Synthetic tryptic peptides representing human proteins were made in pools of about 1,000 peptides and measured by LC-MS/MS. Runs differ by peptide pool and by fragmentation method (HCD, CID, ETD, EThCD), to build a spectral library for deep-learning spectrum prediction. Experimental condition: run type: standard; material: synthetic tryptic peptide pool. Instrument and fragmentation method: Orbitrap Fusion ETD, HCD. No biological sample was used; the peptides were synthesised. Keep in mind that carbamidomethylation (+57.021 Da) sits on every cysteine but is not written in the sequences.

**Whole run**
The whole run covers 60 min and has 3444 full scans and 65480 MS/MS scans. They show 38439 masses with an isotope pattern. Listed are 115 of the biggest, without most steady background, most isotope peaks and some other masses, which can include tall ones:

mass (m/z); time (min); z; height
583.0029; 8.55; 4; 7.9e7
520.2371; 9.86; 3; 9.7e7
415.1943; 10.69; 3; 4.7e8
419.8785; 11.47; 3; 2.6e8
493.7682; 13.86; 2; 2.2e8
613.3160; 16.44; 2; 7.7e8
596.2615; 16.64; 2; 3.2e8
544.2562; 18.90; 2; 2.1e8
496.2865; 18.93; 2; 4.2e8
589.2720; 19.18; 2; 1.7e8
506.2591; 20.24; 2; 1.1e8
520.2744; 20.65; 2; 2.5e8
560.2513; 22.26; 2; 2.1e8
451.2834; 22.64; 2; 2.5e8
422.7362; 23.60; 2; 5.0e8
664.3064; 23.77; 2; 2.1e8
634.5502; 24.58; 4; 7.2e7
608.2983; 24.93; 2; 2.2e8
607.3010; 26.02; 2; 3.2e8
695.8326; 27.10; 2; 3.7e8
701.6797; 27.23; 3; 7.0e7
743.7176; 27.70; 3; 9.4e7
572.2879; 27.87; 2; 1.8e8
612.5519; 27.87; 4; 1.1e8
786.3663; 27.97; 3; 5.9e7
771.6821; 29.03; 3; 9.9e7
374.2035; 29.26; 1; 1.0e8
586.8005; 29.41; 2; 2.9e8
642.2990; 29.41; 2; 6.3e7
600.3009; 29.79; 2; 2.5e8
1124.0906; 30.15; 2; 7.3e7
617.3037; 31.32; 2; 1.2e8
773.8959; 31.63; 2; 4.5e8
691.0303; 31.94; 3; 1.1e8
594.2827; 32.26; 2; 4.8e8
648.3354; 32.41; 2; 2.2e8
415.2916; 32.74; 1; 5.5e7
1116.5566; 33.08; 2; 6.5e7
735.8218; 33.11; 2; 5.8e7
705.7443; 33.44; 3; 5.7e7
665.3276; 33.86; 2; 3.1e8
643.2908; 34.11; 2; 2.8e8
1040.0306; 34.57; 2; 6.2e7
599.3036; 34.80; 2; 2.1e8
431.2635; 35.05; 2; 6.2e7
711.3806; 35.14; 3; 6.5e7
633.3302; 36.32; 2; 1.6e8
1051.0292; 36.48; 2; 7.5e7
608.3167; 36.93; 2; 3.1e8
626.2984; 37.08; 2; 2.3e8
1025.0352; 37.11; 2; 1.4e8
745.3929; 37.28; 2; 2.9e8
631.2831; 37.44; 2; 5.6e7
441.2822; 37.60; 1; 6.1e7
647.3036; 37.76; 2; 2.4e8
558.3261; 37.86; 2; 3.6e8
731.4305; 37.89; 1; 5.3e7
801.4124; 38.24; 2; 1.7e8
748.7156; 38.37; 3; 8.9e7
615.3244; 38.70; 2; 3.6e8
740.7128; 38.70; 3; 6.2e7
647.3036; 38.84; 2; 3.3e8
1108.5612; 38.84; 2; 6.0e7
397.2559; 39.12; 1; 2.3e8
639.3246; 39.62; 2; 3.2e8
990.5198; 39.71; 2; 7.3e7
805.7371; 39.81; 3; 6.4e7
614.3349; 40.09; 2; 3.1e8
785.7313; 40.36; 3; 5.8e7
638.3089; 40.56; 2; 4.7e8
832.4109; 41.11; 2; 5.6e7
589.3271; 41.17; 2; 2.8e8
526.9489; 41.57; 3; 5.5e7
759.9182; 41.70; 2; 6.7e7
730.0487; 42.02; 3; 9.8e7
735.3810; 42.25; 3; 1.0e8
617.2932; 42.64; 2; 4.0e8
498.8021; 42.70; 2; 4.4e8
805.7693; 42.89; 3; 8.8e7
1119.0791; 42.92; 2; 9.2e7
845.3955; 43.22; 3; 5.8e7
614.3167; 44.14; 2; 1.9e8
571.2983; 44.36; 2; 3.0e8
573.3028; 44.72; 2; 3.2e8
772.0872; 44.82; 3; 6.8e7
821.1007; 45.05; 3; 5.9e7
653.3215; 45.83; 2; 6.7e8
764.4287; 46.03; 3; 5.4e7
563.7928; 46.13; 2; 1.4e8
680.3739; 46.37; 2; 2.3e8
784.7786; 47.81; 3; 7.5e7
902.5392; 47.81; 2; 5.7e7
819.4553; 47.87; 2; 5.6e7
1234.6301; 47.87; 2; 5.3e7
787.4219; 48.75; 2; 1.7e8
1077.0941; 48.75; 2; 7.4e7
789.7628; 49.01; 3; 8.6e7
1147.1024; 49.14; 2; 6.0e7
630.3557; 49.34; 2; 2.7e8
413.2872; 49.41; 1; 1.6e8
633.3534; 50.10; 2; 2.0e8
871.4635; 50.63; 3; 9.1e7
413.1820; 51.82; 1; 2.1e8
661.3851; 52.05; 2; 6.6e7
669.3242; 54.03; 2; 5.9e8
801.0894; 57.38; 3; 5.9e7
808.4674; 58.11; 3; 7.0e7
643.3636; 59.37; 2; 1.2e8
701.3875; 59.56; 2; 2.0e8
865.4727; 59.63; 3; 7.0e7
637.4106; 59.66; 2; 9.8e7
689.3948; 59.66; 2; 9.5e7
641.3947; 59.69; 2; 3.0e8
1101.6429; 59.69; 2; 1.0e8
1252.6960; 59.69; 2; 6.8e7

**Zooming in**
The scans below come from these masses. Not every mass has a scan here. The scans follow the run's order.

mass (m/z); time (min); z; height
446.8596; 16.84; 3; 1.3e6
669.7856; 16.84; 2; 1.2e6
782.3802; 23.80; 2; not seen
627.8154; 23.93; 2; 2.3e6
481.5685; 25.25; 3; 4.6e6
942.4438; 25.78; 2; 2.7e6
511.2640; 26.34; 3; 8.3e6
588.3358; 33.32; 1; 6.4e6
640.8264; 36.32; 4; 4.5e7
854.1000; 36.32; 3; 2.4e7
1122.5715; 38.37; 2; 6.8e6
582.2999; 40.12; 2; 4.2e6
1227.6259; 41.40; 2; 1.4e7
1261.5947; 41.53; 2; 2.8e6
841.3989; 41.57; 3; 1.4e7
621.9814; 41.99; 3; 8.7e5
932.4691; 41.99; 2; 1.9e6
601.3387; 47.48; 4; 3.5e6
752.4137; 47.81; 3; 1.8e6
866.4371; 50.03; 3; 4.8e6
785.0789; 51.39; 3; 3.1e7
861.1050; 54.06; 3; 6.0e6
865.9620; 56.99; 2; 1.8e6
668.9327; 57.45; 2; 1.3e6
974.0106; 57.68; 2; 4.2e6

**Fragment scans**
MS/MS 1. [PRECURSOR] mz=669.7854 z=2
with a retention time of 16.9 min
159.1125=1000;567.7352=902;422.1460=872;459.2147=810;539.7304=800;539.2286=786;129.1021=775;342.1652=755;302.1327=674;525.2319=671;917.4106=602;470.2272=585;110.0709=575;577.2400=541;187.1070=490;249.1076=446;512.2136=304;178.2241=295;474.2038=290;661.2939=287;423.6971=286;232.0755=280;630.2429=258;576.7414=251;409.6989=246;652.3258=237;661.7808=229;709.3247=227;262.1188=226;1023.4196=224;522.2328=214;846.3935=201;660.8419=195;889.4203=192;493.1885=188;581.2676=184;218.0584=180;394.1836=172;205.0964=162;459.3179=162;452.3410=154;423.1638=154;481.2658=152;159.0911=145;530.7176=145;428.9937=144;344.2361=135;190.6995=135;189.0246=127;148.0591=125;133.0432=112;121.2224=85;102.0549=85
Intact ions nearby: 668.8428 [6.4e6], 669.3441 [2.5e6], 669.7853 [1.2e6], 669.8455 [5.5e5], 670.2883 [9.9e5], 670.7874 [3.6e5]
Peaks accounted for:
| m/z | ion |
|---|---|
| 159.1125 | a2 |
| 567.7352 | b10^2+ |
| 422.1460 | y3 |
| 459.2147 | b8^2+ |
| 539.7304 | b9^2+ isotope |
| 539.2286 | b9^2+ |
| 917.4106 | b8 |
| 110.0709 | immonium H |
| 187.1070 | b2 |
| 512.2136 | y8^2+ |
| 423.6971 | b7^2+ |
| 232.0755 | int(AC) |
| 630.2429 | y5 |
| 576.7414 | y9^2+ |
| 709.3247 | b6 |
| 262.1188 | y2 |
| 1023.4196 | y8 |
| 846.3935 | b7 |
| 889.4203 | a8 |
| 493.1885 | y4 |
| 581.2676 | b5 |
| 218.0584 | int(CG) |
| 394.1836 | int(HQQ) |
| 205.0964 | y1 |
| 159.0911 | immonium W |
| 530.7176 | b9-NH3^2+ |
| 133.0432 | immonium C(cam) |
| 102.0549 | immonium E |
ID: SVEHQQHACGW
Confidence: 0.99
Also possible: none found

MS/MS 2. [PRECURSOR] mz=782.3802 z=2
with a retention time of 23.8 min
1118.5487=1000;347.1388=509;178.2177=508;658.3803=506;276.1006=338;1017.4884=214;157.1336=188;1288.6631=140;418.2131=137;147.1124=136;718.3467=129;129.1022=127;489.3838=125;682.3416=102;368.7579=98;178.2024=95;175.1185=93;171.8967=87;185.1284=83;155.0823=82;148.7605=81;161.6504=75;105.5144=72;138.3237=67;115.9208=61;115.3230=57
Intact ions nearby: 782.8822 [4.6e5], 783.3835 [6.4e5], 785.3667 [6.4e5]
Peaks accounted for:
| m/z | ion |
|---|---|
| 1118.5487 | y10 |
| 347.1388 | b4 |
| 658.3803 | y6 |
| 276.1006 | b3 |
| 1017.4884 | y9 |
| 1288.6631 | y12 |
| 147.1124 | y1 |
| 718.3467 | y13^2+ |
| 129.1022 | y1-H2O |
ID: GAM[+15.9949]AVTCAQPTDVVK
Confidence: 0.99
Also possible: none found

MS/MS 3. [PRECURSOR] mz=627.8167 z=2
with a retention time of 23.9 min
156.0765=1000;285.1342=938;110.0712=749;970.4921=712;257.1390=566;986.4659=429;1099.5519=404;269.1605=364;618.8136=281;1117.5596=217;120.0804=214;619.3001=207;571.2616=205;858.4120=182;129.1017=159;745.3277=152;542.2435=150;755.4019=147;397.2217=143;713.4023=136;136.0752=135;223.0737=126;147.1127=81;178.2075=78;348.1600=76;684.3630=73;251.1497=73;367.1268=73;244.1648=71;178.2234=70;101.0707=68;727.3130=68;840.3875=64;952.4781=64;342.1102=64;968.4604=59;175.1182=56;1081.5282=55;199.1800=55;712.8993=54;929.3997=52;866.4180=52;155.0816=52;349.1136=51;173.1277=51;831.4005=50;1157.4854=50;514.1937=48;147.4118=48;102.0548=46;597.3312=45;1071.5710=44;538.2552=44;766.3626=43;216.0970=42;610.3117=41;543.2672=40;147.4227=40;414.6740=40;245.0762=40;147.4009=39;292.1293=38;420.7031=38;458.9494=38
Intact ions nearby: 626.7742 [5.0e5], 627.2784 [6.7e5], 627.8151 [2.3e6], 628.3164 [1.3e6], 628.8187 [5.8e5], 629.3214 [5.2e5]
Peaks accounted for:
| m/z | ion |
|---|---|
| 156.0765 | y1 |
| 285.1342 | b2 |
| 110.0712 | immonium H |
| 970.4921 | y9 |
| 257.1390 | a2 |
| 986.4659 | b9 |
| 1099.5519 | b10 |
| 269.1605 | y2 |
| 618.8136 | parent-H2O^2+ |
| 1117.5596 | y10 |
| 120.0804 | immonium F |
| 619.3001 | parent-NH3^2+ |
| 571.2616 | b5 |
| 858.4120 | b8 |
| 745.3277 | b7 |
| 755.4019 | y7 |
| 397.2217 | y3 |
| 684.3630 | y6 |
| 251.1497 | y2-H2O |
| 101.0707 | immonium Q |
| 727.3130 | b7-H2O |
| 840.3875 | b8-H2O |
| 952.4781 | y9-H2O |
| 968.4604 | b9-H2O |
| 1081.5282 | b10-H2O |
| 597.3312 | y5 |
| 1071.5710 | a10 |
| 216.0970 | int(SQ) |
| 543.2672 | a5 |
| 420.7031 | b8-H2O^2+ |
ID: HFSQASSLQLH
Confidence: 0.99
Also possible: none found

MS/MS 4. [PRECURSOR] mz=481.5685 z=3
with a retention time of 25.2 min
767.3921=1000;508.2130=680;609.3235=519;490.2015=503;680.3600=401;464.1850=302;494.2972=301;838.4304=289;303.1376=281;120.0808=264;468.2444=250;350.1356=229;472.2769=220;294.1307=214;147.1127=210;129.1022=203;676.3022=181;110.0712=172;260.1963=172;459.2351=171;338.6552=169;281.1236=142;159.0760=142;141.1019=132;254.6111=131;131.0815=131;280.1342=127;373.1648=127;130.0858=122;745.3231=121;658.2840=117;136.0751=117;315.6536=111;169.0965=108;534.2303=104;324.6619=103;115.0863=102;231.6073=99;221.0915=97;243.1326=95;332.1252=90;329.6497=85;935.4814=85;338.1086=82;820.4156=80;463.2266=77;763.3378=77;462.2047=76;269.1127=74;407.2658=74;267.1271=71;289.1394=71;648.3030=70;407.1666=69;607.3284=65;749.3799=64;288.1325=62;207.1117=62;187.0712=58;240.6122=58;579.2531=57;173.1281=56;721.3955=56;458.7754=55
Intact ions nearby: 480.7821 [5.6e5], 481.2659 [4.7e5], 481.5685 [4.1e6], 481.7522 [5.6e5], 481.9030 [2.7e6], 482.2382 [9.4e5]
Peaks accounted for:
| m/z | ion |
|---|---|
| 767.3921 | y7 |
| 508.2130 | b5 |
| 609.3235 | y5 |
| 490.2015 | b5-H2O |
| 680.3600 | y6 |
| 494.2972 | y4 |
| 838.4304 | y8 |
| 303.1376 | b6^2+ |
| 120.0808 | immonium F |
| 468.2444 | y9^2+ |
| 350.1356 | int(DSF) |
| 294.1307 | b6-H2O^2+ |
| 147.1127 | y1 |
| 129.1022 | y1-H2O |
| 676.3022 | b7 |
| 110.0712 | immonium H |
| 260.1963 | y2 |
| 459.2351 | y9-H2O^2+ |
| 338.6552 | b7^2+ |
| 159.0760 | int(GT) |
| 141.1019 | int(PA-CO) |
| 254.6111 | b5^2+ |
| 131.0815 | int(GT-CO) |
| 373.1648 | b8-H2O^2+ |
| 130.0858 | y1-NH3 |
| 745.3231 | b8-H2O |
| 169.0965 | int(PA) |
| 332.1252 | int(DSF-H2O) |
| 329.6497 | b7-H2O^2+ |
| 935.4814 | y9 |
| 820.4156 | y8-H2O |
| 763.3378 | b8 |
| 407.2658 | y3 |
| 648.3030 | a7 |
| 407.1666 | b4 |
| 749.3799 | y7-H2O |
| 187.0712 | int(AD) |
ID: PDHGTPASADSFIK
Confidence: 0.99
Also possible: none found

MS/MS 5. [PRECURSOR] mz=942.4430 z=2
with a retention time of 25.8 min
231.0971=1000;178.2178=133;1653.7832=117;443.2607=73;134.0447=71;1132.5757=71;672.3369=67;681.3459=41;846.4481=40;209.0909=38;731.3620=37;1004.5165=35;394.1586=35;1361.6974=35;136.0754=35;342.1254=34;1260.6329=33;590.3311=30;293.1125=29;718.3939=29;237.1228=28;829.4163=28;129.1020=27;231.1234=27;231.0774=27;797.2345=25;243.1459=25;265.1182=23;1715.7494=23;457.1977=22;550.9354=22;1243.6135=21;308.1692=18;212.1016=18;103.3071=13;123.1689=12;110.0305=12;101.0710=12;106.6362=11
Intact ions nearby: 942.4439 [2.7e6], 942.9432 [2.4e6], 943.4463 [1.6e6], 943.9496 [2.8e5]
Peaks accounted for:
| m/z | ion |
|---|---|
| 231.0971 | y2 |
| 1653.7832 | b14 |
| 443.2607 | b4 |
| 134.0447 | y1 |
| 1132.5757 | b10 |
| 672.3369 | b12-H2O^2+ |
| 681.3459 | b12^2+ |
| 846.4481 | b7 |
| 1004.5165 | b9 |
| 394.1586 | int(TYE) |
| 1361.6974 | b12 |
| 136.0754 | immonium Y |
| 342.1254 | y3-H2O |
| 1260.6329 | b11 |
| 590.3311 | b5 |
| 293.1125 | int(YE) |
| 718.3939 | b6 |
| 237.1228 | int(TY-CO) |
| 829.4163 | b7-NH3 |
| 243.1459 | b2 |
| 265.1182 | int(TY) |
| 1243.6135 | b11-NH3 |
| 101.0710 | immonium Q |
ID: KNTVFQQGTQQTYEPD
Confidence: 0.99
Also possible: none found

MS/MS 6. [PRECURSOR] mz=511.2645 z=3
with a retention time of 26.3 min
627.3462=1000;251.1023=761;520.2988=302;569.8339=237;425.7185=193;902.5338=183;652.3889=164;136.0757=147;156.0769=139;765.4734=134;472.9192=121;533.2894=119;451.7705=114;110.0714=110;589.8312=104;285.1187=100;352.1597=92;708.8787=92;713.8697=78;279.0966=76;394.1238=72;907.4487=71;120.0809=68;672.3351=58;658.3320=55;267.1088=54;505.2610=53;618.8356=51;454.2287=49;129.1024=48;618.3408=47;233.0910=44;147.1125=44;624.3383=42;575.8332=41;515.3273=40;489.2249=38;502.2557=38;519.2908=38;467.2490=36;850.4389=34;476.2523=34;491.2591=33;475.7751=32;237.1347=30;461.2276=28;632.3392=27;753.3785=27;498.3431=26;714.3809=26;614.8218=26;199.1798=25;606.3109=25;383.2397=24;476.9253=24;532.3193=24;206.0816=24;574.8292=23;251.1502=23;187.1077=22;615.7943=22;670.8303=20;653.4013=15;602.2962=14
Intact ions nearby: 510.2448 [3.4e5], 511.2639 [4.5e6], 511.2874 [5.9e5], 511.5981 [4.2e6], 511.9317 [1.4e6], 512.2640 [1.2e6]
Peaks accounted for:
| m/z | ion |
|---|---|
| 627.3462 | y11^2+ |
| 251.1023 | a2 |
| 520.2988 | y9^2+ |
| 569.8339 | y10^2+ |
| 902.5338 | y8 |
| 652.3889 | y6 |
| 136.0757 | immonium Y |
| 765.4734 | y7 |
| 472.9192 | y12^3+ |
| 451.7705 | y8^2+ |
| 110.0714 | immonium H |
| 352.1597 | int(DVH) |
| 708.8787 | y12^2+ |
| 279.0966 | b2 |
| 394.1238 | b3 |
| 672.3351 | b11^2+ |
| 505.2610 | parent-H2O^3+ |
| 618.8356 | y11-NH3^2+ |
| 618.3408 | y11-H2O^2+ |
| 515.3273 | y5 |
| 489.2249 | int(DVHH) |
| 237.1347 | int(VH) |
| 383.2397 | y7^2+ |
| 251.1502 | int(HL) |
| 615.7943 | b10^2+ |
| 653.4013 | y6 isotope |
ID: DYDVHHLHRGLLG
Confidence: 0.99
Also possible: none found

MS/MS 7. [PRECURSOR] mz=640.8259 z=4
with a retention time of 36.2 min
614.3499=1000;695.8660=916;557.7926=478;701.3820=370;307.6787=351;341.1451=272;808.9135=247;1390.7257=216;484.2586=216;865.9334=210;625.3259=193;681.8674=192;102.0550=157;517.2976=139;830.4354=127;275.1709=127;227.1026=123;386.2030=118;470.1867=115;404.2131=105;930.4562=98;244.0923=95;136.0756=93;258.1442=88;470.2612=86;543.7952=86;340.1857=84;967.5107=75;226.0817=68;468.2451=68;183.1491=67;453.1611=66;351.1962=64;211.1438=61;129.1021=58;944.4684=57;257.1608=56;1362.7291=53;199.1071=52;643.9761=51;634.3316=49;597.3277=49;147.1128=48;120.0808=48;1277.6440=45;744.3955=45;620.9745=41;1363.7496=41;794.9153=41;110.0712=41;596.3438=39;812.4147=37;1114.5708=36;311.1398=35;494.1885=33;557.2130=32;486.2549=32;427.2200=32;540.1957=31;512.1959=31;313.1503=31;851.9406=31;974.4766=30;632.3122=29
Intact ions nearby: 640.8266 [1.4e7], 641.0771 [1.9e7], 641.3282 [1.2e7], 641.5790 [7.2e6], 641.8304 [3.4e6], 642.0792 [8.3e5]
Peaks accounted for:
| m/z | ion |
|---|---|
| 614.3499 | y5 |
| 695.8660 | b11^2+ |
| 557.7926 | b9^2+ |
| 701.3820 | y6 |
| 307.6787 | y5^2+ |
| 341.1451 | int(PEN) |
| 808.9135 | b13^2+ |
| 1390.7257 | b11 |
| 484.2586 | b8^2+ |
| 865.9334 | b14^2+ |
| 102.0550 | immonium E |
| 517.2976 | y4 |
| 275.1709 | y2 |
| 227.1026 | int(PE) |
| 386.2030 | y3-H2O |
| 470.1867 | int(PENE) |
| 404.2131 | y3 |
| 930.4562 | b15^2+ |
| 244.0923 | int(EN) |
| 136.0756 | immonium Y |
| 258.1442 | y2-NH3 |
| 340.1857 | int(IPE) |
| 967.5107 | b8 |
| 226.0817 | int(EN-H2O) |
| 468.2451 | int(PLEQ) |
| 183.1491 | int(IP-CO) |
| 351.1962 | y6^2+ |
| 211.1438 | int(IP) |
| 129.1021 | y1-H2O |
| 944.4684 | y8 |
| 257.1608 | y2-H2O |
| 1362.7291 | a11 |
| 199.1071 | int(PE-CO) |
| 634.3316 | b5 |
| 597.3277 | y5-NH3 |
| 147.1128 | y1 |
| 120.0808 | immonium F |
| 1277.6440 | b10 |
| 744.3955 | b12^2+ |
| 1363.7496 | a11 isotope |
| 110.0712 | immonium H |
| 596.3438 | y5-H2O |
| 1114.5708 | b9 |
| 311.1398 | int(FY) |
| 557.2130 | int(PENES) |
| 427.2200 | int(ESPL) |
ID: YSNLRPVHFYIPENESPLEQK
Confidence: 0.99
Also possible: none found

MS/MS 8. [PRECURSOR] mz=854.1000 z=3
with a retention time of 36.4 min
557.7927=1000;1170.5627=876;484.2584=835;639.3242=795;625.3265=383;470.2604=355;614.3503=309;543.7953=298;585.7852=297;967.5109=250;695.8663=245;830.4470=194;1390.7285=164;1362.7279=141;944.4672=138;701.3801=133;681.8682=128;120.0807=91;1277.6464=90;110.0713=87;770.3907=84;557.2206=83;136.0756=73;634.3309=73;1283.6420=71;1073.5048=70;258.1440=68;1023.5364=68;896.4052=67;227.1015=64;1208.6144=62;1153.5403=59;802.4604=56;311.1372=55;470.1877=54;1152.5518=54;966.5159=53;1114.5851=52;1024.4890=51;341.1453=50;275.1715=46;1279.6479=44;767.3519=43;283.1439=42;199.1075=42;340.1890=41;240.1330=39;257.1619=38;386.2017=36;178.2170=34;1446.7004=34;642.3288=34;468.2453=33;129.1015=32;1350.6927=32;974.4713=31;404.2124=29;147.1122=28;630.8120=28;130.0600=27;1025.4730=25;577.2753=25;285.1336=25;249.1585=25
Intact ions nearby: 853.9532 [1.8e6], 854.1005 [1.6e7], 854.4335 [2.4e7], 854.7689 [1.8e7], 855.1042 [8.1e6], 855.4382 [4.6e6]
Same neutral mass as scan 7, in a different charge state and at about the same time. Shared peaks include that scan's b11, b11^2+, y1, y2, y3, y5, y6 and y8.
Peaks accounted for:
| m/z | ion |
|---|---|
| 557.7927 | b9^2+ |
| 1170.5627 | y10 |
| 484.2584 | b8^2+ |
| 639.3242 | b10^2+ |
| 614.3503 | y5 |
| 585.7852 | y10^2+ |
| 967.5109 | b8 |
| 695.8663 | b11^2+ |
| 830.4470 | b7 |
| 1390.7285 | b11 |
| 1362.7279 | a11 |
| 944.4672 | y8 |
| 701.3801 | y6 |
| 120.0807 | immonium F |
| 1277.6464 | b10 |
| 110.0713 | immonium H |
| 557.2206 | int(PENES) |
| 136.0756 | immonium Y |
| 634.3309 | b5 |
| 1283.6420 | y11 |
| 1073.5048 | y9 |
| 258.1440 | y2-NH3 |
| 227.1015 | int(PE) |
| 1153.5403 | y10-NH3 |
| 802.4604 | a7 |
| 311.1372 | int(FY) |
| 470.1877 | int(PENE) |
| 1152.5518 | y10-H2O |
| 1114.5851 | b9 |
| 341.1453 | int(PEN) |
| 275.1715 | y2 |
| 283.1439 | int(FY-CO) |
| 199.1075 | int(PE-CO) |
| 340.1890 | int(IPE) |
| 257.1619 | y2-H2O |
| 386.2017 | y3-H2O |
| 1446.7004 | y12 |
| 642.3288 | y11^2+ |
| 468.2453 | int(PLEQ) |
| 129.1015 | y1-H2O |
| 404.2124 | y3 |
| 147.1122 | y1 |
| 630.8120 | b10-NH3^2+ |
| 577.2753 | y10-NH3^2+ |
| 285.1336 | int(HF) |
ID: YSNLRPVHFYIPENESPLEQK
Confidence: 0.99
Also possible: none found

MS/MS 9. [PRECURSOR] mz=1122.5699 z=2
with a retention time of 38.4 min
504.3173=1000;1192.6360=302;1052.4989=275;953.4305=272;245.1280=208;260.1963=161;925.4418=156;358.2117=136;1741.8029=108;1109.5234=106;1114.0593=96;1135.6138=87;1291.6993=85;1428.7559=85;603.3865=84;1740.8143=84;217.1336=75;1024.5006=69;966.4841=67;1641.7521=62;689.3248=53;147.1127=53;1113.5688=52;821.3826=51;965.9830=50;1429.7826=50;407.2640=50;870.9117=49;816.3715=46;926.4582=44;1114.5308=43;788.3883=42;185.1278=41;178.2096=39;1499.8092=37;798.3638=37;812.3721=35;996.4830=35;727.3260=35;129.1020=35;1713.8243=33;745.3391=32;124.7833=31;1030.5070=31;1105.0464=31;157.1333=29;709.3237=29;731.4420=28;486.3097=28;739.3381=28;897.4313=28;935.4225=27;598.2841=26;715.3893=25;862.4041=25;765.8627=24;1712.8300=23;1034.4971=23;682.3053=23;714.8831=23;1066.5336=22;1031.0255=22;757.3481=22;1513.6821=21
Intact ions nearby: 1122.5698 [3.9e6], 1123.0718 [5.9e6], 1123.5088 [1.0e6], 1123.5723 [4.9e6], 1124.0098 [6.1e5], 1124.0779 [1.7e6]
Peaks accounted for:
| m/z | ion |
|---|---|
| 504.3173 | y4 |
| 1192.6360 | y11 |
| 1052.4989 | b11 |
| 953.4305 | b10 |
| 245.1280 | int(PF) |
| 260.1963 | y2 |
| 925.4418 | a10 |
| 358.2117 | int(PFL) |
| 1741.8029 | b18 isotope |
| 1109.5234 | b12 |
| 1114.0593 | parent-NH3^2+ |
| 1135.6138 | y10 |
| 1291.6993 | y12 |
| 1428.7559 | y13 |
| 603.3865 | y5 |
| 1740.8143 | b18 |
| 217.1336 | int(PF-CO) |
| 1024.5006 | a11 |
| 966.4841 | y19^2+ isotope |
| 1641.7521 | b17 |
| 147.1127 | y1 |
| 1113.5688 | parent-H2O^2+ |
| 821.3826 | b17^2+ |
| 965.9830 | y19^2+ |
| 1429.7826 | y13 isotope |
| 407.2640 | y3 |
| 870.9117 | b18^2+ |
| 816.3715 | b9 |
| 926.4582 | a10 isotope |
| 788.3883 | a9 |
| 185.1278 | b2 |
| 1499.8092 | y14 |
| 798.3638 | b9-H2O |
| 812.3721 | b17-H2O^2+ |
| 727.3260 | b8-H2O |
| 129.1020 | y1-H2O |
| 1713.8243 | a18 isotope |
| 745.3391 | b8 |
| 1030.5070 | y20^2+ |
| 157.1333 | a2 |
| 731.4420 | y6 |
| 486.3097 | y4-H2O |
| 935.4225 | b10-H2O |
| 598.2841 | b7-H2O |
| 715.3893 | y13^2+ isotope |
| 862.4041 | b18-NH3^2+ |
| 1712.8300 | a18 |
| 1034.4971 | b11-H2O |
| 714.8831 | y13^2+ |
| 1031.0255 | y20^2+ isotope |
| 757.3481 | b16^2+ |
| 1513.6821 | b16 |
ID: LAEGGSTEAHVGPGSYQVPFLK
Confidence: 0.99
Also possible: none found

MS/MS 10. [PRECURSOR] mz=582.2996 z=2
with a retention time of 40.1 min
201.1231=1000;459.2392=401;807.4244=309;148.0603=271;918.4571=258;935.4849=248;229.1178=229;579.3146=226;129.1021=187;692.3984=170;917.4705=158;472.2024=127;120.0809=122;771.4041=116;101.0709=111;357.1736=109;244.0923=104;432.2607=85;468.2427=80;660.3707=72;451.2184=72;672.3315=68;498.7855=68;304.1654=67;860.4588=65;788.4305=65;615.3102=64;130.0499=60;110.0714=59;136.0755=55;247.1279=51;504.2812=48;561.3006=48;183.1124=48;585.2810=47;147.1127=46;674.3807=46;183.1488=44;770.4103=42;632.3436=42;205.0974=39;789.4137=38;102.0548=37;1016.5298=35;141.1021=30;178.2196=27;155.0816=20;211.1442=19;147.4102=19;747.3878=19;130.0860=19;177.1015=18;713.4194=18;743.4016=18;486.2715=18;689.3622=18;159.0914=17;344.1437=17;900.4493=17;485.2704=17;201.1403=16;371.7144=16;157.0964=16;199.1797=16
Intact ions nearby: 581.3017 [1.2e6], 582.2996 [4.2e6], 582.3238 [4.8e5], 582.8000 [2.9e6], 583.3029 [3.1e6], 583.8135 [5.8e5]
Peaks accounted for:
| m/z | ion |
|---|---|
| 201.1231 | a2 |
| 459.2392 | b8^2+ |
| 807.4244 | y7 |
| 148.0603 | y1 |
| 918.4571 | y8-NH3 |
| 935.4849 | y8 |
| 229.1178 | b2 |
| 579.3146 | y5 |
| 129.1021 | int(GV-CO) |
| 692.3984 | y6 |
| 917.4705 | b8 |
| 472.2024 | b4 |
| 120.0809 | immonium F |
| 101.0709 | immonium Q |
| 357.1736 | b3 |
| 244.0923 | int(QD) |
| 432.2607 | int(KFGV) |
| 468.2427 | y8^2+ |
| 451.2184 | y4 |
| 304.1654 | int(FGV) |
| 860.4588 | b7 |
| 130.0499 | y1-H2O |
| 247.1279 | y2 |
| 504.2812 | int(DLKF) |
| 561.3006 | y5-H2O |
| 585.2810 | b5 |
| 674.3807 | y6-H2O |
| 205.0974 | int(FG) |
| 789.4137 | y7-H2O |
| 102.0548 | immonium E |
| 1016.5298 | b9 |
| 177.1015 | int(FG-CO) |
| 900.4493 | b8-NH3 |
| 485.2704 | int(QDLK) |
| 157.0964 | int(GV) |
ID: DIQDLKFGVE
Confidence: 0.99
Also possible: none found

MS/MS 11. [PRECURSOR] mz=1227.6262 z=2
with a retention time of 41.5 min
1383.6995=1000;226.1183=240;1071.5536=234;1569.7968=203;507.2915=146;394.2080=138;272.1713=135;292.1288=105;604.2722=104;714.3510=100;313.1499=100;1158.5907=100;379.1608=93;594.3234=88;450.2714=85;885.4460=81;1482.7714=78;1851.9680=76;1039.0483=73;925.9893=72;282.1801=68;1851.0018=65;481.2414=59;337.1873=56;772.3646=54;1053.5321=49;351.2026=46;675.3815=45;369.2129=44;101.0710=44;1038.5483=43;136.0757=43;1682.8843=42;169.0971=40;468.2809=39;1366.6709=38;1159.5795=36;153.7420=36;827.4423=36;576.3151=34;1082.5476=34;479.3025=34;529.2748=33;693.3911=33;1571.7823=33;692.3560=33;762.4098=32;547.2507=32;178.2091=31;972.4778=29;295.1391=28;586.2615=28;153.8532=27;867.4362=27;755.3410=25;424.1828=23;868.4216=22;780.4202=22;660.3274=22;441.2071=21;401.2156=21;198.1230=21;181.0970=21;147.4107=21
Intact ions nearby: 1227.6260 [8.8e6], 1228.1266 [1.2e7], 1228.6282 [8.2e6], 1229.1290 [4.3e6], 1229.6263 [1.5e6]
Peaks accounted for:
| m/z | ion |
|---|---|
| 1383.6995 | b13 |
| 226.1183 | int(PQ) |
| 1071.5536 | b10 |
| 1569.7968 | y14 |
| 507.2915 | int(PQPAI) |
| 394.2080 | int(PQPA) |
| 272.1713 | y2 |
| 292.1288 | b2 |
| 604.2722 | b5 |
| 714.3510 | y6 |
| 313.1499 | int(QSP) |
| 1158.5907 | y10 |
| 379.1608 | b3 |
| 594.3234 | int(PQPAIS) |
| 885.4460 | b8 |
| 1482.7714 | y13 |
| 1039.0483 | y19^2+ isotope |
| 925.9893 | y17^2+ |
| 282.1801 | int(PAI) |
| 772.3646 | b7 |
| 1053.5321 | b10-H2O |
| 369.2129 | int(PAIS) |
| 101.0710 | immonium Q |
| 1038.5483 | y19^2+ |
| 136.0757 | immonium Y |
| 1682.8843 | y15 |
| 169.0971 | int(PA) |
| 468.2809 | int(PAISV) |
| 1366.6709 | b13-NH3 |
| 1159.5795 | y10 isotope |
| 827.4423 | y7 |
| 529.2748 | y4 |
| 692.3560 | y12^2+ |
| 972.4778 | b9 |
| 295.1391 | int(QSP-H2O) |
| 586.2615 | b5-H2O |
| 867.4362 | b8-H2O |
| 755.3410 | b7-NH3 |
| 868.4216 | b8-NH3 |
| 441.2071 | int(QSPQ) |
| 401.2156 | y3 |
| 198.1230 | int(PQ-CO) |
ID: YQSPQPAISVPQSPFLGQQEPR
Confidence: 0.99
Also possible: none found

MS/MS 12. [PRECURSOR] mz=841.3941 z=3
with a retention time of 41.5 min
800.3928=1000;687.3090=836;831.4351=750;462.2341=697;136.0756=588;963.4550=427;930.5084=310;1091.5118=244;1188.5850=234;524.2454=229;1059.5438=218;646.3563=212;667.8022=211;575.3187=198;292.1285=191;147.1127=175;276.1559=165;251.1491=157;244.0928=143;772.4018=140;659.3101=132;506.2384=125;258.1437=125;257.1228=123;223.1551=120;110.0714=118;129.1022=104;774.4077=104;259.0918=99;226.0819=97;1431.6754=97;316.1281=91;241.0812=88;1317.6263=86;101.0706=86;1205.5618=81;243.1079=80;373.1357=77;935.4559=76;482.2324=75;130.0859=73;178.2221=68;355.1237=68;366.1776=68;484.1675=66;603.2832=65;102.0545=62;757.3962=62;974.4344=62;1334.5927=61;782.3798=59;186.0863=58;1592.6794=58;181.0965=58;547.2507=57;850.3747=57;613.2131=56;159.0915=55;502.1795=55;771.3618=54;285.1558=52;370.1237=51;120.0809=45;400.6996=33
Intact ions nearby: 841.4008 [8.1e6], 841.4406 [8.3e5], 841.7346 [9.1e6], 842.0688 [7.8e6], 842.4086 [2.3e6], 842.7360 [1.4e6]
Peaks accounted for:
| m/z | ion |
|---|---|
| 800.3928 | b7 |
| 687.3090 | b6 |
| 831.4351 | y7 |
| 462.2341 | y3 |
| 136.0756 | immonium Y |
| 963.4550 | b8 |
| 930.5084 | y8 |
| 1091.5118 | b9 |
| 1188.5850 | y10 |
| 524.2454 | b5 |
| 1059.5438 | y9 |
| 646.3563 | y5 |
| 667.8022 | b11^2+ |
| 575.3187 | y4 |
| 292.1285 | int(YQ) |
| 147.1127 | y1 |
| 276.1559 | y2 |
| 251.1491 | b2 |
| 244.0928 | int(NE) |
| 772.4018 | a7 |
| 659.3101 | y11^2+ |
| 506.2384 | b5-H2O |
| 258.1437 | y2-H2O |
| 257.1228 | int(GQA) |
| 223.1551 | a2 |
| 110.0714 | immonium H |
| 129.1022 | y1-H2O |
| 774.4077 | y6 |
| 259.0918 | int(EE) |
| 226.0819 | int(NE-H2O) |
| 1431.6754 | y12 |
| 316.1281 | int(WE) |
| 241.0812 | int(EE-H2O) |
| 1317.6263 | y11 |
| 101.0706 | immonium Q |
| 1205.5618 | b10 |
| 243.1079 | int(QN) |
| 373.1357 | int(NEE) |
| 935.4559 | a8 |
| 482.2324 | b8^2+ |
| 130.0859 | y1-NH3 |
| 355.1237 | int(NEE-H2O) |
| 366.1776 | b3 |
| 603.2832 | b10^2+ |
| 102.0545 | immonium E |
| 757.3962 | y6-NH3 |
| 974.4344 | b17^2+ |
| 1334.5927 | b11 |
| 782.3798 | b7-H2O |
| 186.0863 | int(GQ) |
| 1592.6794 | b13 |
| 159.0915 | immonium W |
| 502.1795 | int(NEEE) |
| 771.3618 | y13-H2O^2+ |
| 285.1558 | int(VGQ) |
| 400.6996 | b7^2+ |
ID: HIDSAYLYQNEEEVGQAIWEK
Confidence: 0.90
Also possible: none found

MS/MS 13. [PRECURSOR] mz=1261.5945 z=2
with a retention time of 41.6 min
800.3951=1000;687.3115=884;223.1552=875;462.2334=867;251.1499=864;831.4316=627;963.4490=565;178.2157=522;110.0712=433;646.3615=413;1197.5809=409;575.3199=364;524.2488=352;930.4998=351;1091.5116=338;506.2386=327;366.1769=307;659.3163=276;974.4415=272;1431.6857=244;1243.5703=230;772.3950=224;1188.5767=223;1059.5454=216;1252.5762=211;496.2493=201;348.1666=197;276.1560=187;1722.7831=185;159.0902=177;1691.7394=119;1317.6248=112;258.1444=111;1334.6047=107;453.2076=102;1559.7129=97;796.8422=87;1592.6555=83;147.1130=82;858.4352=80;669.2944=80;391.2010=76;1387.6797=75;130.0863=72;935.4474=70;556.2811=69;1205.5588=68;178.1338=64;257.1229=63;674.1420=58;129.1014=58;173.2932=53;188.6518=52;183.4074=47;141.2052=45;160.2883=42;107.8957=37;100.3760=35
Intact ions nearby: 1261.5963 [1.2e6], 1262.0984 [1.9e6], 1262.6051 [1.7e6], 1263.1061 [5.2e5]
Same neutral mass as scan 12, in a different charge state and at about the same time. The peaks in common include that scan's y5, y7, y8, y9, y10, y11, y11^2+ and y12.
Peaks accounted for:
| m/z | ion |
|---|---|
| 800.3951 | b7 |
| 687.3115 | b6 |
| 223.1552 | a2 |
| 462.2334 | y3 |
| 251.1499 | b2 |
| 831.4316 | y7 |
| 963.4490 | b8 |
| 110.0712 | immonium H |
| 646.3615 | y5 |
| 575.3199 | y4 |
| 524.2488 | b5 |
| 930.4998 | y8 |
| 1091.5116 | b9 |
| 506.2386 | b5-H2O |
| 366.1769 | b3 |
| 659.3163 | y11^2+ |
| 974.4415 | b17^2+ |
| 1431.6857 | y12 |
| 772.3950 | a7 |
| 1188.5767 | y10 |
| 1059.5454 | y9 |
| 1252.5762 | parent-H2O^2+ |
| 496.2493 | a5 |
| 348.1666 | b3-H2O |
| 276.1560 | y2 |
| 1722.7831 | y14 |
| 159.0902 | immonium W |
| 1691.7394 | b14 |
| 1317.6248 | y11 |
| 258.1444 | y2-H2O |
| 1334.6047 | b11 |
| 453.2076 | b4 |
| 1559.7129 | y13 |
| 796.8422 | b13^2+ |
| 1592.6555 | b13 |
| 147.1130 | y1 |
| 669.2944 | b6-H2O |
| 130.0863 | y1-NH3 |
| 935.4474 | a8 |
| 1205.5588 | b10 |
| 257.1229 | int(GQA) |
| 129.1014 | y1-H2O |
ID: HIDSAYLYQNEEEVGQAIWEK
Confidence: 0.99
Also possible: none found

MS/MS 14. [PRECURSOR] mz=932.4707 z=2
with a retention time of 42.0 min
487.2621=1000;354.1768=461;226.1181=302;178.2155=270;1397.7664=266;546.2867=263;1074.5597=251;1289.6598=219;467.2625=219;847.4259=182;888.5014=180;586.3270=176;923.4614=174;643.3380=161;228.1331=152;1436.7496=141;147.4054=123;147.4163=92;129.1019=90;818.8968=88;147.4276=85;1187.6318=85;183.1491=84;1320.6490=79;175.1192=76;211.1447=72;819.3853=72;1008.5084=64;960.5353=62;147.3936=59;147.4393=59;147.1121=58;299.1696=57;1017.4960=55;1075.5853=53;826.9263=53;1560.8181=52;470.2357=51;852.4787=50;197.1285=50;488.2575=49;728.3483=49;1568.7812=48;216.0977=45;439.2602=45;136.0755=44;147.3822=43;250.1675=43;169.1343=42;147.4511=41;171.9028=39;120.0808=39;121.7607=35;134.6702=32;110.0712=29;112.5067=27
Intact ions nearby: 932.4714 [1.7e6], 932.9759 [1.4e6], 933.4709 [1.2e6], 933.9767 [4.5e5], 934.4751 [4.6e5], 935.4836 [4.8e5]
Peaks accounted for:
| m/z | ion |
|---|---|
| 487.2621 | y4 |
| 1074.5597 | y9 |
| 1289.6598 | y11 |
| 847.4259 | y7 |
| 586.3270 | y5 |
| 923.4614 | parent-H2O^2+ |
| 228.1331 | b3 |
| 1436.7496 | y12 |
| 818.8968 | y14^2+ |
| 175.1192 | y1 |
| 819.3853 | y14^2+ isotope |
| 960.5353 | y8 |
| 299.1696 | b4 |
| 1017.4960 | b10 |
| 470.2357 | y4-NH3 |
| 197.1285 | int(VP) |
| 488.2575 | y4 isotope |
| 216.0977 | int(SQ) |
| 169.1343 | int(VP-CO) |
| 120.0808 | immonium F |
ID: GLGAEFSQNLNFVPSQR
Confidence: 0.99
Also possible: none found

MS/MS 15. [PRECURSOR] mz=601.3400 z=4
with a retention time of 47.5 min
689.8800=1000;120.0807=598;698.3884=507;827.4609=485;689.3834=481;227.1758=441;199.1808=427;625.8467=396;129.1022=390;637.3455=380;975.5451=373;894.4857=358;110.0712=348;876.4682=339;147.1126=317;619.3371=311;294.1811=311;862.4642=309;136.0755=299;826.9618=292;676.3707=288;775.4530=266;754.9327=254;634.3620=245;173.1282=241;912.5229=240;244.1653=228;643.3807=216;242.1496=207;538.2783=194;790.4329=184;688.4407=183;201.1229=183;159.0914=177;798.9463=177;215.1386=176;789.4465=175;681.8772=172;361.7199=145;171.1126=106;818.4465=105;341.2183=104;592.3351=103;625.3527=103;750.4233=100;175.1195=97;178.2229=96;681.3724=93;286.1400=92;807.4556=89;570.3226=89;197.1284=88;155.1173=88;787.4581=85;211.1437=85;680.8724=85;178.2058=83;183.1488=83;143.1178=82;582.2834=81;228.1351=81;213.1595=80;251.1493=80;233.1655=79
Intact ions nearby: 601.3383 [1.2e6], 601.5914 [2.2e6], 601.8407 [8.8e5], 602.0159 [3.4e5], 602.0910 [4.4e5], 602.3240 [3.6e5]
Peaks accounted for:
| m/z | ion |
|---|---|
| 689.8800 | y12-NH3^2+ |
| 120.0807 | immonium F |
| 698.3884 | y12^2+ |
| 827.4609 | y15^2+ isotope |
| 227.1758 | int(LL) |
| 199.1808 | int(LL-CO) |
| 625.8467 | y11-NH3^2+ |
| 129.1022 | y1-H2O |
| 637.3455 | b5 |
| 894.4857 | b8 |
| 110.0712 | immonium H |
| 876.4682 | b8-H2O |
| 147.1126 | y1 |
| 619.3371 | b5-H2O |
| 294.1811 | y2 |
| 826.9618 | y15^2+ |
| 754.9327 | y13^2+ |
| 634.3620 | y11^2+ |
| 173.1282 | int(TV-CO) |
| 912.5229 | y8 |
| 242.1496 | int(IQ) |
| 538.2783 | b4 |
| 688.4407 | y6 |
| 201.1229 | int(TV) |
| 159.0914 | immonium W |
| 789.4465 | b7-H2O |
| 171.1126 | int(LG) |
| 818.4465 | y15-NH3^2+ |
| 625.3527 | y11-H2O^2+ |
| 750.4233 | b6 |
| 807.4556 | b7 |
| 570.3226 | y10^2+ |
| 143.1178 | int(LG-CO) |
| 228.1351 | int(NI) |
| 213.1595 | int(VL) |
| 251.1493 | int(LH) |
ID: WLHTVLGSIQQNIHSPALLFK
Confidence: 0.99
Also possible: none found

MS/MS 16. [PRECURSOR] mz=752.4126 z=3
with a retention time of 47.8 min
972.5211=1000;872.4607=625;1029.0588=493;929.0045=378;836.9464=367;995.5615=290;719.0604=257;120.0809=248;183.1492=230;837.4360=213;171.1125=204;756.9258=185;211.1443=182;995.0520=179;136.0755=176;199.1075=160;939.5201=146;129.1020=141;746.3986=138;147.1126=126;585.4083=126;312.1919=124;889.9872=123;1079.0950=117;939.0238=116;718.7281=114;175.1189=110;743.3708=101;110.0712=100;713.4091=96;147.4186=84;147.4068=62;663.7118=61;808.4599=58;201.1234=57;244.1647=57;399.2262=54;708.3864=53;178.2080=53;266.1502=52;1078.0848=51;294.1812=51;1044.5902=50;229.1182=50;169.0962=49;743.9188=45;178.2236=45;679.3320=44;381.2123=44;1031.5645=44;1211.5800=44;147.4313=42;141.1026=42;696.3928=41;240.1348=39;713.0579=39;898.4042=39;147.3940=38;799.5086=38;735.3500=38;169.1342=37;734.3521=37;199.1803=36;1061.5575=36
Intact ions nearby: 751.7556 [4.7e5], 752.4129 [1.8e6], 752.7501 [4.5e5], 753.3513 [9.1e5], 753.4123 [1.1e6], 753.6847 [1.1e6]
Peaks accounted for:
| m/z | ion |
|---|---|
| 972.5211 | y18^2+ |
| 872.4607 | y16^2+ |
| 1029.0588 | y19^2+ |
| 929.0045 | y17^2+ |
| 836.9464 | y15^2+ |
| 719.0604 | y20^3+ isotope |
| 183.1492 | int(PL-CO) |
| 837.4360 | y15^2+ isotope |
| 171.1125 | a2 |
| 756.9258 | y14^2+ |
| 211.1443 | int(PL) |
| 199.1075 | b2 |
| 746.3986 | parent-H2O^3+ |
| 585.4083 | y5 |
| 312.1919 | b3 |
| 718.7281 | y20^3+ |
| 175.1189 | y1 |
| 743.3708 | b7 |
| 713.4091 | y13^2+ |
| 201.1234 | int(LS) |
| 399.2262 | b4 |
| 294.1812 | b3-H2O |
| 229.1182 | int(EV) |
| 679.3320 | b13^2+ |
| 381.2123 | b4-H2O |
| 1211.5800 | b12-NH3 |
| 799.5086 | y7 |
ID: TPLSLACSGGRQEVVDLLLAR
Confidence: 0.99
Also possible: none found

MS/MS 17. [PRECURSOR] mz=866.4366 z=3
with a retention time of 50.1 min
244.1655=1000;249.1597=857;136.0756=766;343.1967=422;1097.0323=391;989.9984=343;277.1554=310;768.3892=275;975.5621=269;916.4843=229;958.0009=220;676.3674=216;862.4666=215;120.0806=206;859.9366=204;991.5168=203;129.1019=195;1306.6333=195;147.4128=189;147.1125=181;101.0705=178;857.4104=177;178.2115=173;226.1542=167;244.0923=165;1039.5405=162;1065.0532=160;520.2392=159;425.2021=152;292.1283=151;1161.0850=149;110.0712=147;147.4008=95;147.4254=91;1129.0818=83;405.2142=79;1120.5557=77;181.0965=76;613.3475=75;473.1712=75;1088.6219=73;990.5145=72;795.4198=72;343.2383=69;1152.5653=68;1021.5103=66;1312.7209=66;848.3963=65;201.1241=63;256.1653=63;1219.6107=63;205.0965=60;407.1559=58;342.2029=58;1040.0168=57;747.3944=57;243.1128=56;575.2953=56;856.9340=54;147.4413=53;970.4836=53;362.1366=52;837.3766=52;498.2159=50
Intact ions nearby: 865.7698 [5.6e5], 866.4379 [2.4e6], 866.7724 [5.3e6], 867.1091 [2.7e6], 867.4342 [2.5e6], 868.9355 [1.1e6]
Peaks accounted for:
| m/z | ion |
|---|---|
| 244.1655 | y2 |
| 249.1597 | a2 |
| 136.0756 | immonium Y |
| 1097.0323 | y19^2+ |
| 989.9984 | b17^2+ |
| 277.1554 | b2 |
| 975.5621 | y9 |
| 916.4843 | y16^2+ |
| 676.3674 | y6 |
| 862.4666 | y8 |
| 120.0806 | immonium F |
| 859.9366 | y15^2+ |
| 129.1019 | y1-H2O |
| 147.1125 | y1 |
| 101.0705 | immonium Q |
| 226.1542 | y2-H2O |
| 244.0923 | int(QD) |
| 1039.5405 | y18^2+ |
| 1065.0532 | y19-CH4SO^2+ |
| 520.2392 | b4 |
| 292.1283 | int(YQ) |
| 1161.0850 | y20^2+ |
| 110.0712 | immonium H |
| 1129.0818 | y20-CH4SO^2+ |
| 405.2142 | b3 |
| 613.3475 | y11^2+ |
| 1088.6219 | y10 |
| 990.5145 | b17^2+ isotope |
| 795.4198 | y14^2+ |
| 343.2383 | y3 |
| 1152.5653 | y20-NH3^2+ |
| 1312.7209 | y12 |
| 201.1241 | int(LS) |
| 205.0965 | int(GF) |
| 407.1559 | int(YQD) |
| 362.1366 | int(DVM[+15.9949]) |
ID: LYQDVM[+15.9949]LENYSHLLSVGFEVPK
Confidence: 0.99
Also possible: none found

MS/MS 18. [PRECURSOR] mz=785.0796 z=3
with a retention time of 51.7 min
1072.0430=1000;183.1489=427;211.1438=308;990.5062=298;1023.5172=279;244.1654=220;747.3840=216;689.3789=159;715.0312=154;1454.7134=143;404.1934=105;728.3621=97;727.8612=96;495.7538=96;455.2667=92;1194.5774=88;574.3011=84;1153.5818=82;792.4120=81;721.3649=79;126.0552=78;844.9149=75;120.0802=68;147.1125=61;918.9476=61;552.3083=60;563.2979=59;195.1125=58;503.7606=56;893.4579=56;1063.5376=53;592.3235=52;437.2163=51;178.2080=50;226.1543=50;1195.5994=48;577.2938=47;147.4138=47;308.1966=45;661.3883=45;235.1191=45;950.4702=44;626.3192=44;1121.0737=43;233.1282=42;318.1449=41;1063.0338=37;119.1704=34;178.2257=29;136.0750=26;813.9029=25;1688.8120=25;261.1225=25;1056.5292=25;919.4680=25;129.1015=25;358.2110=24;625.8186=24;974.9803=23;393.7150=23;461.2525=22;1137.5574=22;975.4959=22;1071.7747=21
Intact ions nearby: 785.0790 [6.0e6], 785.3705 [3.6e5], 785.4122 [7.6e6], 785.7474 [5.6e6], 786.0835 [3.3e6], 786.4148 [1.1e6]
Peaks accounted for:
| m/z | ion |
|---|---|
| 1072.0430 | y19^2+ |
| 183.1489 | a2 |
| 211.1438 | b2 |
| 990.5062 | y9 |
| 1023.5172 | y18^2+ |
| 244.1654 | y2 |
| 747.3840 | y20^3+ |
| 689.3789 | int(PPLFPH) |
| 715.0312 | y19^3+ |
| 1454.7134 | y13 |
| 404.1934 | y3 |
| 728.3621 | y13^2+ isotope |
| 727.8612 | y13^2+ |
| 495.7538 | y9^2+ |
| 455.2667 | int(PPLF) |
| 1194.5774 | y11 |
| 574.3011 | y5 |
| 792.4120 | y7 |
| 721.3649 | y6 |
| 844.9149 | y15^2+ |
| 120.0802 | immonium F |
| 147.1125 | y1 |
| 195.1125 | int(PP) |
| 893.4579 | y8 |
| 1063.5376 | y19-NH3^2+ |
| 592.3235 | int(PLFPH) |
| 226.1543 | y2-H2O |
| 1195.5994 | y11 isotope |
| 308.1966 | b3 |
| 235.1191 | int(PH) |
| 233.1282 | int(PY-CO) |
| 318.1449 | int(PYG) |
| 1063.0338 | y19-H2O^2+ |
| 136.0750 | immonium Y |
| 1688.8120 | y15 |
| 261.1225 | int(PY) |
| 129.1015 | y1-H2O |
| 358.2110 | int(PLF) |
| 974.9803 | y17^2+ |
| 1137.5574 | y10 |
| 975.4959 | b18^2+ |
ID: LPPPLFPHPYGFPTAFGLCPK
Confidence: 0.99
Also possible: none found

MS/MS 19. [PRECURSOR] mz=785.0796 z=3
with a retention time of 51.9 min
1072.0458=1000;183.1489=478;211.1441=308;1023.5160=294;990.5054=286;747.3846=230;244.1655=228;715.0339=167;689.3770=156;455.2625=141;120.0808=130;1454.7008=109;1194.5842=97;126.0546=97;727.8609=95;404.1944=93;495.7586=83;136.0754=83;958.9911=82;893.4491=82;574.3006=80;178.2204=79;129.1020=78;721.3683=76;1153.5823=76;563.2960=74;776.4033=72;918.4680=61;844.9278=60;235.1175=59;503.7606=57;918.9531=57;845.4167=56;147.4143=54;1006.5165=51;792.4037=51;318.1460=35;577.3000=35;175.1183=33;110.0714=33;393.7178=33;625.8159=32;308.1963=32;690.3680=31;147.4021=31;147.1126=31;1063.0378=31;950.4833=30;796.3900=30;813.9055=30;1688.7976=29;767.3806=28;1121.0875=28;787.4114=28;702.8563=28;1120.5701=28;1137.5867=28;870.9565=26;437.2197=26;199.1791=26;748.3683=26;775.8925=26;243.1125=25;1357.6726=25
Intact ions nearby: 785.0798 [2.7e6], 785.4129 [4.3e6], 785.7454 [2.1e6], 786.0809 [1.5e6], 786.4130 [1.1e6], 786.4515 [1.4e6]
Same precursor as scan 18 and at about the same time. The peaks in common include that scan's y13, y13^2+, y15, y15^2+, y18^2+, y19^2+, y19^3+ and y20^3+.
Peaks accounted for:
| m/z | ion |
|---|---|
| 1072.0458 | y19^2+ |
| 183.1489 | a2 |
| 211.1441 | b2 |
| 1023.5160 | y18^2+ |
| 990.5054 | y9 |
| 747.3846 | y20^3+ |
| 244.1655 | y2 |
| 715.0339 | y19^3+ |
| 689.3770 | int(PPLFPH) |
| 455.2625 | int(PPLF) |
| 120.0808 | immonium F |
| 1454.7008 | y13 |
| 1194.5842 | y11 |
| 727.8609 | y13^2+ |
| 404.1944 | y3 |
| 495.7586 | y9^2+ |
| 136.0754 | immonium Y |
| 893.4491 | y8 |
| 574.3006 | y5 |
| 129.1020 | y1-H2O |
| 721.3683 | y6 |
| 844.9278 | y15^2+ |
| 235.1175 | int(PH) |
| 845.4167 | y15^2+ isotope |
| 792.4037 | y7 |
| 318.1460 | int(PYG) |
| 110.0714 | immonium H |
| 308.1963 | b3 |
| 147.1126 | y1 |
| 1063.0378 | y19-H2O^2+ |
| 796.3900 | y14^2+ |
| 1688.7976 | y15 |
| 1121.0875 | y20^2+ isotope |
| 1120.5701 | y20^2+ |
| 1137.5867 | y10 |
| 1357.6726 | y12 |
ID: LPPPLFPHPYGFPTAFGLCPK
Confidence: 0.99
Also possible: none found

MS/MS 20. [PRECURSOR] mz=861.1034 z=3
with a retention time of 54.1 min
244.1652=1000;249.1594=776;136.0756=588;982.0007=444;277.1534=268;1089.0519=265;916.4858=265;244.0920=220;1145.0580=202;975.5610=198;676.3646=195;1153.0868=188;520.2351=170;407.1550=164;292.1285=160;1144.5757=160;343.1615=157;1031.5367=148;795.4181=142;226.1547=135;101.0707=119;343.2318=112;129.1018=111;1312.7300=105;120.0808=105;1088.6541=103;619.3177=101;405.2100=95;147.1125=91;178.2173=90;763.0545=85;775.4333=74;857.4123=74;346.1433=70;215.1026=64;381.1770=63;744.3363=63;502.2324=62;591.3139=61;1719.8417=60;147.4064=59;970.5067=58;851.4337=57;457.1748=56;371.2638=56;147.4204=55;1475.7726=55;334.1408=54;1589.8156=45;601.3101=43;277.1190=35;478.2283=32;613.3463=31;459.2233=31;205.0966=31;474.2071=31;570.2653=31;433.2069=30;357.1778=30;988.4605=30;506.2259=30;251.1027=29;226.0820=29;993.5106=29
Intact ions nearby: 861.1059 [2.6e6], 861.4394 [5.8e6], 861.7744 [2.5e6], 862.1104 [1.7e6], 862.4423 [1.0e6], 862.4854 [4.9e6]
Compared with scan 17, this peptide measures about 16.00 Da lighter. Recurring here: scan 17's y2, y3, y6, y9, y11^2+, y12, y14^2+ and y16^2+. Moved by the same mass, divided by the ion's charge: that scan's b17^2+ to 982.0007, y18^2+ to 1031.5367, y19^2+ to 1089.0519, y20^2+ to 1153.0868.
Peaks accounted for:
| m/z | ion |
|---|---|
| 244.1652 | y2 |
| 249.1594 | a2 |
| 136.0756 | immonium Y |
| 982.0007 | b17^2+ |
| 277.1534 | b2 |
| 1089.0519 | y19^2+ |
| 916.4858 | y16^2+ |
| 244.0920 | int(QD) |
| 975.5610 | y9 |
| 676.3646 | y6 |
| 1153.0868 | y20^2+ |
| 520.2351 | b4 |
| 407.1550 | int(YQD) |
| 292.1285 | int(YQ) |
| 1144.5757 | y20-NH3^2+ |
| 343.1615 | int(QDV) |
| 1031.5367 | y18^2+ |
| 795.4181 | y14^2+ |
| 226.1547 | y2-H2O |
| 101.0707 | immonium Q |
| 343.2318 | y3 |
| 129.1018 | y1-H2O |
| 1312.7300 | y12 |
| 120.0808 | immonium F |
| 1088.6541 | y10 |
| 619.3177 | b5 |
| 405.2100 | b3 |
| 147.1125 | y1 |
| 775.4333 | y7 |
| 346.1433 | int(DVM) |
| 215.1026 | int(DV) |
| 502.2324 | b4-H2O |
| 591.3139 | a5 |
| 1719.8417 | b14 |
| 851.4337 | b14-H2O^2+ |
| 1475.7726 | y13 |
| 334.1408 | int(GFE) |
| 1589.8156 | y14 |
| 601.3101 | b5-H2O |
| 277.1190 | int(FE) |
| 613.3463 | y11^2+ |
| 459.2233 | int(DVML) |
| 205.0966 | int(GF) |
| 474.2071 | int(QDVM) |
| 433.2069 | int(VGFE) |
| 357.1778 | int(LEN) |
| 506.2259 | int(YQDV) |
| 251.1027 | int(YS) |
ID: LYQDVMLENYSHLLSVGFEVPK
Confidence: 0.99
Also possible: none found

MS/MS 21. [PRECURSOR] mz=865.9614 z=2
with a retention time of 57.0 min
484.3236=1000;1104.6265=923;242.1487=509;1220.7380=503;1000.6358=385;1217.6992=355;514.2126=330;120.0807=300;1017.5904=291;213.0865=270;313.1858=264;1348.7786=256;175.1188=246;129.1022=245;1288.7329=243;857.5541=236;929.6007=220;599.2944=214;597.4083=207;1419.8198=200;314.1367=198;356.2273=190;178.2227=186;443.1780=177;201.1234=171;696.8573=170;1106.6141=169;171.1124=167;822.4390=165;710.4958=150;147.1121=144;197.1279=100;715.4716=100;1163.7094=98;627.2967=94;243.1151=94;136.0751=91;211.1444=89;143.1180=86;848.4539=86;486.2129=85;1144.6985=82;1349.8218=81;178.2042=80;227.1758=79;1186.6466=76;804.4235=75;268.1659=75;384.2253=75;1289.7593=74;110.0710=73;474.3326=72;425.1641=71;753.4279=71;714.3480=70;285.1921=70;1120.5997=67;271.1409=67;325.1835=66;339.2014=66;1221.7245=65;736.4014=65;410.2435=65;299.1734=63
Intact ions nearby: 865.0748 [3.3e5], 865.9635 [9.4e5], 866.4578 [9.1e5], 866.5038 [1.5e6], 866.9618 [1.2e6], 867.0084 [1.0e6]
Peaks accounted for:
| m/z | ion |
|---|---|
| 484.3236 | y4 |
| 1104.6265 | y9 |
| 1217.6992 | y10 |
| 514.2126 | b5 |
| 120.0807 | immonium F |
| 1017.5904 | y8 |
| 213.0865 | b2 |
| 175.1188 | y1 |
| 1288.7329 | y11 |
| 857.5541 | y7 |
| 599.2944 | a6 |
| 597.4083 | y5 |
| 314.1367 | b3 |
| 443.1780 | b4 |
| 201.1234 | int(LS) |
| 710.4958 | y6 |
| 197.1279 | int(PV) |
| 627.2967 | b6 |
| 211.1444 | int(IP) |
| 486.2129 | a5 |
| 227.1758 | int(LI) |
| 425.1641 | b4-H2O |
ID: PDTEALSCFLIPVLR
Confidence: 0.99
Also possible: none found

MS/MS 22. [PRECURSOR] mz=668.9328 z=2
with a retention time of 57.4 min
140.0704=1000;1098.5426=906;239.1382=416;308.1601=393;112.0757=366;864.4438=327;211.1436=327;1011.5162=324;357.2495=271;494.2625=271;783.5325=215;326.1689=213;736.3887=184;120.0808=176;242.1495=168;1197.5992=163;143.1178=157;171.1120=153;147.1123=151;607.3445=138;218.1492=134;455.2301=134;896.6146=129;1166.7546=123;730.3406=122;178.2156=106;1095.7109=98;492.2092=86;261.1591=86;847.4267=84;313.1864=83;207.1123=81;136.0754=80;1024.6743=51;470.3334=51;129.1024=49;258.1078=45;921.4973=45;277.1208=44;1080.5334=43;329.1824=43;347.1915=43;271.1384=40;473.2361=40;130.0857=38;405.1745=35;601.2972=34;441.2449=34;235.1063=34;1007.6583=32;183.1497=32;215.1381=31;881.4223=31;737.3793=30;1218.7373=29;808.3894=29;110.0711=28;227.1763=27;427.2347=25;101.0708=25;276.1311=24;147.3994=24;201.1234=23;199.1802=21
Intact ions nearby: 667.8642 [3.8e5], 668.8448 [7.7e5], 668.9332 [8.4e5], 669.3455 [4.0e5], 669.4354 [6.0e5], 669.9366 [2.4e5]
Peaks accounted for:
| m/z | ion |
|---|---|
| 357.2495 | y3 |
| 783.5325 | y7 |
| 242.1495 | b3 |
| 143.1178 | a2 |
| 171.1120 | b2 |
| 147.1123 | y1 |
| 896.6146 | y8 |
| 1166.7546 | y11 |
| 1095.7109 | y10 |
| 313.1864 | b4 |
| 1024.6743 | y9 |
| 470.3334 | y4 |
| 129.1024 | y1-H2O |
| 271.1384 | int(AAQ) |
| 130.0857 | y1-NH3 |
| 441.2449 | b5 |
| 101.0708 | immonium Q |
ID: AVAAQILSLLPLK
Confidence: 0.99
Also possible: none found

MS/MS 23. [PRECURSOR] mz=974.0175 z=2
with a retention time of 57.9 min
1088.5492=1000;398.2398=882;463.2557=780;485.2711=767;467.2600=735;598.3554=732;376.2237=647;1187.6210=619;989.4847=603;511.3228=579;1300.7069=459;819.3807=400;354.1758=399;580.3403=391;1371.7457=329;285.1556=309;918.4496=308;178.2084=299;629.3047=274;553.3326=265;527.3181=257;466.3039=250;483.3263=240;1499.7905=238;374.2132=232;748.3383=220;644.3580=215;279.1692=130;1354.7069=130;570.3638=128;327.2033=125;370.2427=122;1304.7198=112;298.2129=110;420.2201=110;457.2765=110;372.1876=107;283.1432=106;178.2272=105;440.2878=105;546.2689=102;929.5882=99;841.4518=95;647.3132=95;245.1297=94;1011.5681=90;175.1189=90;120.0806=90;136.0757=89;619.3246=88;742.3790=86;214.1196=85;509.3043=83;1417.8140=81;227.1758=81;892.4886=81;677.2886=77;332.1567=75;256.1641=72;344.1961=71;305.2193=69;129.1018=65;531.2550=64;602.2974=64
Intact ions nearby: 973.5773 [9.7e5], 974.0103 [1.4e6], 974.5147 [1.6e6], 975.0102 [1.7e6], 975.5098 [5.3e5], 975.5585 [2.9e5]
Peaks accounted for:
| m/z | ion |
|---|---|
| 1088.5492 | y12 |
| 1187.6210 | y13 |
| 989.4847 | y11 |
| 1300.7069 | y14 |
| 819.3807 | y9 |
| 1371.7457 | y15 |
| 285.1556 | b4 |
| 918.4496 | y10 |
| 629.3047 | b8-H2O |
| 1499.7905 | y17 |
| 374.2132 | y4 |
| 748.3383 | y8 |
| 1354.7069 | y15-NH3 |
| 546.2689 | y6 |
| 841.4518 | b10-H2O |
| 647.3132 | b8 |
| 1011.5681 | b12-H2O |
| 175.1189 | y1 |
| 136.0757 | immonium Y |
| 619.3246 | a8 |
| 742.3790 | b9-H2O |
| 256.1641 | int(AAL) |
ID: GLGGYGAALVVAVAAMGDAGAR
Confidence: 0.90
Also possible: none found

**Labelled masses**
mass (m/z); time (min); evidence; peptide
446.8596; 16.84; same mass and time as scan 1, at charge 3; SVEHQQHACGW
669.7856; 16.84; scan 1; SVEHQQHACGW
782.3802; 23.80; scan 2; GAM[+15.9949]AVTCAQPTDVVK
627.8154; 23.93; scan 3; HFSQASSLQLH
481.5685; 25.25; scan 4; PDHGTPASADSFIK
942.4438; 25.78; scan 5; KNTVFQQGTQQTYEPD
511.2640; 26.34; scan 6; DYDVHHLHRGLLG
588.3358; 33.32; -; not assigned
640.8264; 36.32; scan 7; YSNLRPVHFYIPENESPLEQK
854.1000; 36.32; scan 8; YSNLRPVHFYIPENESPLEQK
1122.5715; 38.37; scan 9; LAEGGSTEAHVGPGSYQVPFLK
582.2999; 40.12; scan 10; DIQDLKFGVE
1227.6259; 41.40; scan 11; YQSPQPAISVPQSPFLGQQEPR
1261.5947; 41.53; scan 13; HIDSAYLYQNEEEVGQAIWEK
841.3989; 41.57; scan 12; HIDSAYLYQNEEEVGQAIWEK
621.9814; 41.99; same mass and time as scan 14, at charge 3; GLGAEFSQNLNFVPSQR
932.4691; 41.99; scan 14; GLGAEFSQNLNFVPSQR
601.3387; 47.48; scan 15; WLHTVLGSIQQNIHSPALLFK
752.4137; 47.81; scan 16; TPLSLACSGGRQEVVDLLLAR
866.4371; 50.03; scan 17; LYQDVM[+15.9949]LENYSHLLSVGFEVPK
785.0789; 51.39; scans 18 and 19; LPPPLFPHPYGFPTAFGLCPK
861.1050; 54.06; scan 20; LYQDVMLENYSHLLSVGFEVPK
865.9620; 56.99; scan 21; PDTEALSCFLIPVLR
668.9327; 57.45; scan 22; AVAAQILSLLPLK
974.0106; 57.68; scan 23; GLGGYGAALVVAVAAMGDAGAR